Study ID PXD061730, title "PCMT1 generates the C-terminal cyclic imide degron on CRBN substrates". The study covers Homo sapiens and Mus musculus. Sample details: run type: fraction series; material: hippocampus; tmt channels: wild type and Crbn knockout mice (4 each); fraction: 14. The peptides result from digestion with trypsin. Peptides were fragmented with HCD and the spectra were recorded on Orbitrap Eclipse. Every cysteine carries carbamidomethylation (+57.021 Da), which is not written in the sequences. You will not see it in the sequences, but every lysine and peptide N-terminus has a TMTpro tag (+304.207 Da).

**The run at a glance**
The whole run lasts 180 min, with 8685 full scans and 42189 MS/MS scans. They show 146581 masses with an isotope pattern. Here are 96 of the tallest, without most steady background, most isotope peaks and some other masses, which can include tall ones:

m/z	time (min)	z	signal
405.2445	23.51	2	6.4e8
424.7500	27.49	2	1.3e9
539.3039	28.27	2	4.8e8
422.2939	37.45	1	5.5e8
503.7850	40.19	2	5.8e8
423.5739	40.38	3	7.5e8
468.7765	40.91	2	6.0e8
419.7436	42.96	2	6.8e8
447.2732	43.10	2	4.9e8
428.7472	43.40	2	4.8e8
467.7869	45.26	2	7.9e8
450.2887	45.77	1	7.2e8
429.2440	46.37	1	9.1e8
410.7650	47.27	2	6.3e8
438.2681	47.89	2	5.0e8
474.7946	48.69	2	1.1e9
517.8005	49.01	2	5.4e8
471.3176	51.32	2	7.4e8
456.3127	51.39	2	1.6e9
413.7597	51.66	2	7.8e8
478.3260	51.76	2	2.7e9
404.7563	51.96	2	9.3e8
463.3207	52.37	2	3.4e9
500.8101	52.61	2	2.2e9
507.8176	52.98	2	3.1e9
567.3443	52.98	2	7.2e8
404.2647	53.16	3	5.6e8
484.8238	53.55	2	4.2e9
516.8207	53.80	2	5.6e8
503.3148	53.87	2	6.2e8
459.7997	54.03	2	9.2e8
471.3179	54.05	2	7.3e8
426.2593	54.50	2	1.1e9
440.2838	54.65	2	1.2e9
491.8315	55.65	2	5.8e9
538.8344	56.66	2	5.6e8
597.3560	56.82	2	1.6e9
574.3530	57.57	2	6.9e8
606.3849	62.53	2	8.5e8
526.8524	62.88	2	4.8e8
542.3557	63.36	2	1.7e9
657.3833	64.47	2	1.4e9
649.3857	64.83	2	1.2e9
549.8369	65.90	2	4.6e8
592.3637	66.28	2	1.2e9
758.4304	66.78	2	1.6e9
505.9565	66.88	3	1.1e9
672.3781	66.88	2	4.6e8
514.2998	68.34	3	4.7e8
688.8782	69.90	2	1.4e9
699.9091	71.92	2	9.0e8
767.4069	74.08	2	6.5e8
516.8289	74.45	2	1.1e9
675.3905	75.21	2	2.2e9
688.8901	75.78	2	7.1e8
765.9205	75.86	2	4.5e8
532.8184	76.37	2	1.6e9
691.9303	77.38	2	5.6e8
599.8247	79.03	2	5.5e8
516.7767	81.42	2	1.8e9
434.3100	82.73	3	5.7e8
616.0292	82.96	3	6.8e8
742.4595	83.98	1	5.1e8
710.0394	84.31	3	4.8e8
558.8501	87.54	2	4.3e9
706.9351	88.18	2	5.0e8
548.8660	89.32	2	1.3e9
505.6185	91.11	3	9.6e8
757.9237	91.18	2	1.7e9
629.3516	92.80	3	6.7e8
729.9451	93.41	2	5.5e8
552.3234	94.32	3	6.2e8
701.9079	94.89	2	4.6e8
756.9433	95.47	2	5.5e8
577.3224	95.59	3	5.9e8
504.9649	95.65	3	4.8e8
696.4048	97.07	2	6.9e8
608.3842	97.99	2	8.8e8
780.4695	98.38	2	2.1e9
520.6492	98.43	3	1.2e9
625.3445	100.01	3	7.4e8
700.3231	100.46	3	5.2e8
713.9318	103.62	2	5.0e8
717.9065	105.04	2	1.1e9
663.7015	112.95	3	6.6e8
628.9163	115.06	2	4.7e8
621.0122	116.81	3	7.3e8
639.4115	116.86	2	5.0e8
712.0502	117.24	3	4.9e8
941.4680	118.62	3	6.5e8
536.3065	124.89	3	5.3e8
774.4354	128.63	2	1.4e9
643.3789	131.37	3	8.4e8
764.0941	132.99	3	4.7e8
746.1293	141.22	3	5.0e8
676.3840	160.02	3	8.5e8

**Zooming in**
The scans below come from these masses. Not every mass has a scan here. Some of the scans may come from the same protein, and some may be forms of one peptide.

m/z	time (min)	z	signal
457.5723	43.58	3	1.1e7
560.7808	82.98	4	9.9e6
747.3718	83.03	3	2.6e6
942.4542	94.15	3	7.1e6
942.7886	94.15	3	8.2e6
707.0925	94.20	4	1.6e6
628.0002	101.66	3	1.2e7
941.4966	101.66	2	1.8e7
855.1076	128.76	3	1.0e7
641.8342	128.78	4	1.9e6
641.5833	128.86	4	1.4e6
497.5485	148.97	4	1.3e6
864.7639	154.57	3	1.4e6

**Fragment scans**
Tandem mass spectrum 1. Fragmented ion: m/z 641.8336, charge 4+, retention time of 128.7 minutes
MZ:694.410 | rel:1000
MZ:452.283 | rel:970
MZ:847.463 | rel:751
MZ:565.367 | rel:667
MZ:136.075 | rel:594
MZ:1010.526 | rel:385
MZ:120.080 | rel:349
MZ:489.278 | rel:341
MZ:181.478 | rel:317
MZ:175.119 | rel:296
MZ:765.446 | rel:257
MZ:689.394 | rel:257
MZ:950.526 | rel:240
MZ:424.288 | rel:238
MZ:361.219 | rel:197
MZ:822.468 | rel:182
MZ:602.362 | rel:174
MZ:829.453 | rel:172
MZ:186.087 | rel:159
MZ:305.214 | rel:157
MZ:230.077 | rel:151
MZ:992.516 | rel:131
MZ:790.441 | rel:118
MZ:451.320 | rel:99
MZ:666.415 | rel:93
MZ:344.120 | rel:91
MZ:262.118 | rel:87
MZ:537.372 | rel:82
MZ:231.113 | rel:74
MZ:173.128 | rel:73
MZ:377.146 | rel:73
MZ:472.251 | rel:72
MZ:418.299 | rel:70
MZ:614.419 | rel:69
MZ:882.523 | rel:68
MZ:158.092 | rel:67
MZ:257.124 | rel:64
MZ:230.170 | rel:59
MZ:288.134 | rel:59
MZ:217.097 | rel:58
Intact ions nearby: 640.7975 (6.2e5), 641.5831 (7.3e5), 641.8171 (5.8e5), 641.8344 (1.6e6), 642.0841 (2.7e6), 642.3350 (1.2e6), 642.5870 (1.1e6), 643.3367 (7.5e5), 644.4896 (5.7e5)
Call: FIEAGQFNDNLYGTSIQSVR picked at isotope +1 (very high, 99%)
Interpreted peaks:
ion	m/z
y1	175.119
y3	361.219
y4	489.278
y5	602.362
y6	689.394
y7	790.441
y8	847.463
y9	1010.526
b1	452.283
b2	565.367
b3	694.410
b4	765.446
b5	822.468
b6	950.526
y1-NH3	158.092
y4-NH3	472.251
y8-H2O	829.453
y9-H2O	992.516
a1	424.288
a2	537.372
a3	666.415
int. GQ	186.087
int. ND	230.077
int. AGQ	257.124
int. FN	262.118
int. NDN	344.120
int. FND	377.146
imm F	120.080
imm Y	136.075
intact tag	305.214

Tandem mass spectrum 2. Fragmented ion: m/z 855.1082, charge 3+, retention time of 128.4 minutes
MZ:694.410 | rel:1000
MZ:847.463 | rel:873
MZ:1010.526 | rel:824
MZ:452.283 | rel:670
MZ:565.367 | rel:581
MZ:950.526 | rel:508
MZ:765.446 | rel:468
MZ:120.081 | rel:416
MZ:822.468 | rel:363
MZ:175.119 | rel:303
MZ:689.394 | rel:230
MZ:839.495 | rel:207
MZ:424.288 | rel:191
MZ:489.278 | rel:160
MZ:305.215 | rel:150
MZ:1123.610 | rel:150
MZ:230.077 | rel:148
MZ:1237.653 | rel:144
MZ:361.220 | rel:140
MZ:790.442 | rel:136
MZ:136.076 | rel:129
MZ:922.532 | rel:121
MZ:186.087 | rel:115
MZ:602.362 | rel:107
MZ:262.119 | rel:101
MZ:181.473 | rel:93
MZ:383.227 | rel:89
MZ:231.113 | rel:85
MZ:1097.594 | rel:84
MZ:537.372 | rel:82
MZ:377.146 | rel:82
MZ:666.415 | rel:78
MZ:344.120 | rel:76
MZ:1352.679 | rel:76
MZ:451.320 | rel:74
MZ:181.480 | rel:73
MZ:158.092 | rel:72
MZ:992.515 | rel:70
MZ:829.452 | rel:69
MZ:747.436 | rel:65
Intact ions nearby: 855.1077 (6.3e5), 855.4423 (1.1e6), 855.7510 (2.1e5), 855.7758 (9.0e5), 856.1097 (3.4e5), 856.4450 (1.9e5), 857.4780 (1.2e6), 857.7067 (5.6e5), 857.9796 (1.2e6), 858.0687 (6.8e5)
Call: FIEAGQFNDNLYGTSIQSVR (very high, 99%)
Interpreted peaks:
ion	m/z
y1	175.119
y3	361.220
y4	489.278
y5	602.362
y6	689.394
y7	790.442
y8	847.463
y9	1010.526
y10	1123.610
y11	1237.653
y12	1352.679
b1	452.283
b2	565.367
b3	694.410
b4	765.446
b5	822.468
b6	950.526
b7	1097.594
y1-NH3	158.092
y8-H2O	829.452
y9-H2O	992.515
b4-H2O	747.436
a1	424.288
a2	537.372
a3	666.415
a6	922.532
int. GQ	186.087
int. ND	230.077
int. FN	262.119
int. NDN	344.120
int. FND	377.146
imm F	120.081
imm Y	136.076
intact tag	305.215

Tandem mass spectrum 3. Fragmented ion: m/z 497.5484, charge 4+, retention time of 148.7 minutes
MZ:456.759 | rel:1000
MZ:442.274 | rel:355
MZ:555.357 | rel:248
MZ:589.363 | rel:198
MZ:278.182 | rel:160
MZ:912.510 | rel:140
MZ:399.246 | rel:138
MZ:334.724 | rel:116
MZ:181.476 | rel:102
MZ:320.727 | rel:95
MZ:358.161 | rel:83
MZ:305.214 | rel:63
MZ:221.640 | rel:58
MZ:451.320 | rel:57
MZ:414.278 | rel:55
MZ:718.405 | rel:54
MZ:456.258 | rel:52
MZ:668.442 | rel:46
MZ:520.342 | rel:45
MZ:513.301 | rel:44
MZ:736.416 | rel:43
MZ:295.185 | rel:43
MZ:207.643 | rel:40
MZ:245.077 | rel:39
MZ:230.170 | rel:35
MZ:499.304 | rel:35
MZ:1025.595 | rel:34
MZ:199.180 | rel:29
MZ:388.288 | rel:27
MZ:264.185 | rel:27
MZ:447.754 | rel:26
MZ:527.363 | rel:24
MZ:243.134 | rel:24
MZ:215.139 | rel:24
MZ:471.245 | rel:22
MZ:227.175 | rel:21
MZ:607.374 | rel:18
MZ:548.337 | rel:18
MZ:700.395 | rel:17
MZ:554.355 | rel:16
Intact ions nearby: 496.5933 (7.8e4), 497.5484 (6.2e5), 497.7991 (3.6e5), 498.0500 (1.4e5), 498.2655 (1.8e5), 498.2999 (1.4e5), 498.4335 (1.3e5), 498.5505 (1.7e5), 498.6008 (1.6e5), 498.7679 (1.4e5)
Call: HLIEDLIIESS[-18.0106]K (moderate, 80%) / HLIEDLIIES[-18.0106]SK (very low, 10%)
Interpreted peaks for the first candidate:
ion	m/z
y1	451.320
y2	520.342
y3	607.374
y4	736.416
b1	442.274
b1++	221.640
b2	555.357
b2++	278.182
b3	668.442
b3++	334.724
b4++	399.246
b5	912.510
b5++	456.759
b6	1025.595
b6++	513.301
y3-H2O	589.363
y3-H2O++	295.185
y4-H2O	718.405
b5-H2O++	447.754
a1	414.278
a2	527.363
int. LI-CO	199.180
int. IE-CO	215.139
int. LI	227.175
int. IE	243.134
int. ED	245.077
int. IED	358.161
int. LIED	471.245
intact tag	305.214

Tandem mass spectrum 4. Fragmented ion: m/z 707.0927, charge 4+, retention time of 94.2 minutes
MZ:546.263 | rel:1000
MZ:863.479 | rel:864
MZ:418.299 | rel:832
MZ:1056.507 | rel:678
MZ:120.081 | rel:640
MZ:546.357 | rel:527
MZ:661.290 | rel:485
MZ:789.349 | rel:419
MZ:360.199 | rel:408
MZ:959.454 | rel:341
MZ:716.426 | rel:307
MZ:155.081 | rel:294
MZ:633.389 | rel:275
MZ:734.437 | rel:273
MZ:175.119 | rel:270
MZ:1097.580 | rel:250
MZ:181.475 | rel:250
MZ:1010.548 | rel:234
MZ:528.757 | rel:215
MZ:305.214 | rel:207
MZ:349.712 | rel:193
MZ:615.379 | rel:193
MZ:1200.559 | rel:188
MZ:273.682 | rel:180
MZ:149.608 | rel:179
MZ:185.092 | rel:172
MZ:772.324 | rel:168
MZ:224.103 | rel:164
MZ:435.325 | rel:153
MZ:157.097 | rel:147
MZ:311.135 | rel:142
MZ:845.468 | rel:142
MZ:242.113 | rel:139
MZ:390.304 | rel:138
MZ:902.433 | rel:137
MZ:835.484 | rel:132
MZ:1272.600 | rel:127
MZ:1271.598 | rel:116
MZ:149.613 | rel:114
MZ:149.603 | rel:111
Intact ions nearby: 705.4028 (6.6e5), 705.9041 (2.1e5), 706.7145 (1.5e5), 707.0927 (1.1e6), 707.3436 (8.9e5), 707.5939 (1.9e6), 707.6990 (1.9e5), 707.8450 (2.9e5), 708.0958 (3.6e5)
Call: LQSTEFSPSGSEAGSPGLQN[+0.9840]GEGQR (very high, 99%)
Interpreted peaks:
ion	m/z
y1	175.119
y3	360.199
y5	546.263
y6	661.290
y7	789.349
y8	902.433
y9	959.454
y10	1056.507
y10++	528.757
y12	1200.559
y13	1271.598
b1	418.299
b2	546.357
b3	633.389
b4	734.437
b5	863.479
b6	1010.548
b7	1097.580
y7-NH3	772.324
b3-H2O	615.379
b4-H2O	716.426
b5-H2O	845.468
a1	390.304
a5	835.484
int. PG	155.081
int. SP-CO	157.097
int. SP	185.092
int. PSG-H2O	224.103
int. PSG	242.113
imm F	120.081
intact tag	305.214
y13 isotope	1272.600

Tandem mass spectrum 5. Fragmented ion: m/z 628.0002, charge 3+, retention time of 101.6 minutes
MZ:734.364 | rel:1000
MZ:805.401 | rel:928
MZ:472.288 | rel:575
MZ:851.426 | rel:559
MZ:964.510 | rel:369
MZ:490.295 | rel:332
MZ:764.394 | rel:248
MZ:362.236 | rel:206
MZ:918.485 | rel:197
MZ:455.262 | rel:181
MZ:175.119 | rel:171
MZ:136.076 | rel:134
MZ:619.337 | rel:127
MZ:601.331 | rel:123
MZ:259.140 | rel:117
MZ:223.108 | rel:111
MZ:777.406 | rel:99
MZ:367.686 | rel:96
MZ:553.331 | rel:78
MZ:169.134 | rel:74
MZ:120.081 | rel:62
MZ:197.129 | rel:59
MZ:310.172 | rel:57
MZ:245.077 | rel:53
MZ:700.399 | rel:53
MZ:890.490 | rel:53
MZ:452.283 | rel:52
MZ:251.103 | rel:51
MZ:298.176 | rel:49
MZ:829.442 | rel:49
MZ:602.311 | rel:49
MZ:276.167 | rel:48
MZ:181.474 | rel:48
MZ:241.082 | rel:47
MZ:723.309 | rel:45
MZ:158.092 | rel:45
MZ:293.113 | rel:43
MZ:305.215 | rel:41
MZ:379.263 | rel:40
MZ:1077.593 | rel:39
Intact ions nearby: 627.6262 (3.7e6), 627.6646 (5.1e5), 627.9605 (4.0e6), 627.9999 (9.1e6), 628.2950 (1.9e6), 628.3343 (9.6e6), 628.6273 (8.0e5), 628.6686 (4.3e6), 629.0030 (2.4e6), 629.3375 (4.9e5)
Call: GQEDAILSYEPVTR (very high, 99%)
Interpreted peaks:
ion	m/z
y1	175.119
y2	276.167
y4	472.288
y5	601.331
y6	764.394
y7	851.426
y8	964.510
y9	1077.593
b1	362.236
b2	490.295
b3	619.337
b4	734.364
b5	805.401
b6	918.485
y1-NH3	158.092
y2-NH3	259.140
y4-NH3	455.262
b3-NH3	602.311
a5	777.406
a6	890.490
int. PV-CO	169.134
int. PV	197.129
int. SY-CO	223.108
int. ED	245.077
int. SY	251.103
int. YE	293.113
int. PVT	298.176
imm Y	136.076
intact tag	305.215

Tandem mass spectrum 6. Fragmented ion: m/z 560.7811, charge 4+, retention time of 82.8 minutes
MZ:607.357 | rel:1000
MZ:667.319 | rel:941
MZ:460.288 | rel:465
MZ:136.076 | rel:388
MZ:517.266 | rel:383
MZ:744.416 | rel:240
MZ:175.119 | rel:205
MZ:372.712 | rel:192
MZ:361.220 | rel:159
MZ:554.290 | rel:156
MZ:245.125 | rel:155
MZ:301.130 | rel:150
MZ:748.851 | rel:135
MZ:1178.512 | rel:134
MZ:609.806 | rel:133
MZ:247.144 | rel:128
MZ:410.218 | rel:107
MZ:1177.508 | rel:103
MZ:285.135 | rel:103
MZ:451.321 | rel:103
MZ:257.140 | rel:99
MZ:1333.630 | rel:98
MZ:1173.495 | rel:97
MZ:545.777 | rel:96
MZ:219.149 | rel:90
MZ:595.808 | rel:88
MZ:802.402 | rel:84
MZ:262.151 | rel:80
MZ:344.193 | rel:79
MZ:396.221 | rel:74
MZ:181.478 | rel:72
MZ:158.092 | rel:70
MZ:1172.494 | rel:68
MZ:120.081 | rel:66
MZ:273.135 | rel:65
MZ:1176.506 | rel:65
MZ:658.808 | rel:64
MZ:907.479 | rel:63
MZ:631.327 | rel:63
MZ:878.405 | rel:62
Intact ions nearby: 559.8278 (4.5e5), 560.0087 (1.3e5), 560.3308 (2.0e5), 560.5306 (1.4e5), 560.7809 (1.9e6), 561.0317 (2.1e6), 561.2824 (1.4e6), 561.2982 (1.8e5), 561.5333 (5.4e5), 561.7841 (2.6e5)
Call: RDNEVDGQDYHFVVSR (very high, 99%)
Interpreted peaks:
ion	m/z
y1	175.119
y2	262.151
y3	361.220
y4	460.288
y5	607.357
y6	744.416
y6++	372.712
y7	907.479
b4++	410.218
b6++	517.266
b7++	545.777
b8++	609.806
b9	1333.630
b9++	667.319
b10++	748.851
y1-NH3	158.092
y2-NH3	245.125
y3-NH3	344.193
b4-NH3	802.402
b9-NH3++	658.808
int. FV-CO	219.149
int. FV	247.144
int. HF-CO	257.140
int. YH-CO	273.135
int. HF	285.135
int. YH	301.130
imm F	120.081
imm Y	136.076

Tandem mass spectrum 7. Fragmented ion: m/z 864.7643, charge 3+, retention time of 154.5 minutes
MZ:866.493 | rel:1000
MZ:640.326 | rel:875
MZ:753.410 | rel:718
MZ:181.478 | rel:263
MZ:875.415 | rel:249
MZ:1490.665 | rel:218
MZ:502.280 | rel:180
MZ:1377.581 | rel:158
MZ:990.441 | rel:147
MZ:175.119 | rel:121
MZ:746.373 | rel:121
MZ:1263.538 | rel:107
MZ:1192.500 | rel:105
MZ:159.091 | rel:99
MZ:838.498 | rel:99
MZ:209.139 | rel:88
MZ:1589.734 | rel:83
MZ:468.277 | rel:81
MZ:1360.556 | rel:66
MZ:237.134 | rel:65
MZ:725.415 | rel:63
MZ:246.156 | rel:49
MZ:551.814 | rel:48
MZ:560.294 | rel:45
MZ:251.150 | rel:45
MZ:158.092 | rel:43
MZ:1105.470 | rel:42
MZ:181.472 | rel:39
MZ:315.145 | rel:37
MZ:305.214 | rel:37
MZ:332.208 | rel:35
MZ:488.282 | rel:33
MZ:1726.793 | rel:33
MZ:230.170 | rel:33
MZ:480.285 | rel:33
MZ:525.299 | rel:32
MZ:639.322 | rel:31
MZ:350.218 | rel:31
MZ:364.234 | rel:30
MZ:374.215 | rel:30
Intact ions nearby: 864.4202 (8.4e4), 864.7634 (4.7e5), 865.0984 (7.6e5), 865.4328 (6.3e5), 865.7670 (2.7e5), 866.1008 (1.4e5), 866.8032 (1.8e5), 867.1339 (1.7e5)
Call: YGDILHVINASDDEWWQAR (very high, 99%)
Interpreted peaks:
ion	m/z
y1	175.119
y2	246.156
y3	374.215
y4	560.294
y5	746.373
y6	875.415
y7	990.441
y8	1105.470
y9	1192.500
y10	1263.538
y11	1377.581
y12	1490.665
y13	1589.734
y14	1726.793
b1	468.277
b2	525.299
b3	640.326
b4	753.410
b5	866.493
b6++	502.280
b7++	551.814
y1-NH3	158.092
y11-NH3	1360.556
a4	725.415
a5	838.498
int. HV-CO	209.139
int. HV	237.134
int. LH	251.150
int. WQ	315.145
int. LHV	350.218
int. ILH	364.234
imm W	159.091
intact tag	305.214

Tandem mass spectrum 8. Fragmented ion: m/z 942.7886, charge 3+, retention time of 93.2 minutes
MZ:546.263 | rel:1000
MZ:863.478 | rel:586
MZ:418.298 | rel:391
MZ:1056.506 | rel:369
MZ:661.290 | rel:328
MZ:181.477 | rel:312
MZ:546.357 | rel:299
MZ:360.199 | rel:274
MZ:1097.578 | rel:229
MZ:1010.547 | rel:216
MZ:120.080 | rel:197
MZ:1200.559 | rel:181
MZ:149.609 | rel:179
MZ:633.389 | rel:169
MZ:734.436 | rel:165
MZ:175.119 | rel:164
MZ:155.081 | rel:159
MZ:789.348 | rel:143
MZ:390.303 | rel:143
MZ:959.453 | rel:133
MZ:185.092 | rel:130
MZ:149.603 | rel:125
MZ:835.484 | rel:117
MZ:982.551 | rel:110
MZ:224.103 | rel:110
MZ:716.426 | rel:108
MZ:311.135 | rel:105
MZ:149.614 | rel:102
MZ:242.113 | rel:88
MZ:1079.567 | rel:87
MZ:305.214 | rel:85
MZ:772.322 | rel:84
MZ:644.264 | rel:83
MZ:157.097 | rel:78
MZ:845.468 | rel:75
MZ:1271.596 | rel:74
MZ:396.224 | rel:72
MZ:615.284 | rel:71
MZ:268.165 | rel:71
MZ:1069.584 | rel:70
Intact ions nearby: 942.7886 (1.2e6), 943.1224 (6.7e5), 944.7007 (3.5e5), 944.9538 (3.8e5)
Call: LQSTEFSPSGSEAGSPGLQN[+0.9840]GEGQR picked at isotope +1 (high, 90%)
Interpreted peaks:
ion	m/z
y1	175.119
y3	360.199
y5	546.263
y6	661.290
y7	789.348
y9	959.453
y10	1056.506
y12	1200.559
y13	1271.596
b1	418.298
b2	546.357
b3	633.389
b4	734.436
b5	863.478
b6	1010.547
b7	1097.578
y6-NH3	644.264
y7-NH3	772.322
b4-H2O	716.426
b5-H2O	845.468
b7-H2O	1079.567
a1	390.303
a5	835.484
a6	982.551
a7	1069.584
int. PG	155.081
int. SP-CO	157.097
int. SP	185.092
int. PSG-H2O	224.103
int. PSG	242.113
int. PGL	268.165
int. PGLQ	396.224
imm F	120.080
intact tag	305.214

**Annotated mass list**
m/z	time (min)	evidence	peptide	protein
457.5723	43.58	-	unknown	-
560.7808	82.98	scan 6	RDNEVDGQDYHFVVSR	Dlg3
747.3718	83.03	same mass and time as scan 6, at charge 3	RDNEVDGQDYHFVVSR	Dlg3
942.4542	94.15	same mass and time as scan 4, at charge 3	LQSTEFSPSGSEAGSPGLQN[+0.9840]GEGQR	Dmtn
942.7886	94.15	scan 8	LQSTEFSPSGSEAGSPGLQN[+0.9840]GEGQR picked at isotope +1	Dmtn
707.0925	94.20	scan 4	LQSTEFSPSGSEAGSPGLQN[+0.9840]GEGQR	Dmtn
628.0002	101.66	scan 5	GQEDAILSYEPVTR	Dlg3
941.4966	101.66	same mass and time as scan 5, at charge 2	GQEDAILSYEPVTR	Dlg3
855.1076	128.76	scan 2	FIEAGQFNDNLYGTSIQSVR	Dlg3
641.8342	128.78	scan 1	FIEAGQFNDNLYGTSIQSVR picked at isotope +1	Dlg3
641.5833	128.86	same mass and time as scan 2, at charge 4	FIEAGQFNDNLYGTSIQSVR	Dlg3
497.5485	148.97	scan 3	HLIEDLIIESS[-18.0106]K (site uncertain)	Dmtn
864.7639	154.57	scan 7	YGDILHVINASDDEWWQAR	Dlg3 (or a close relative)

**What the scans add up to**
- Scans 1, 2, 5, 6 and 7: 4 peptides of Disks large homolog 3 (Dlg3, P70175). These scans cover residues 547-565, 640-653, 696-711 and 723-742 of its 849 residues. 1 of the peptides could also come from a close relative.
- Scans 3, 4 and 8: 2 peptides of Dematin (Dmtn, Q9WV69). These scans cover residues 161-172 and 301-325 of its 405 residues.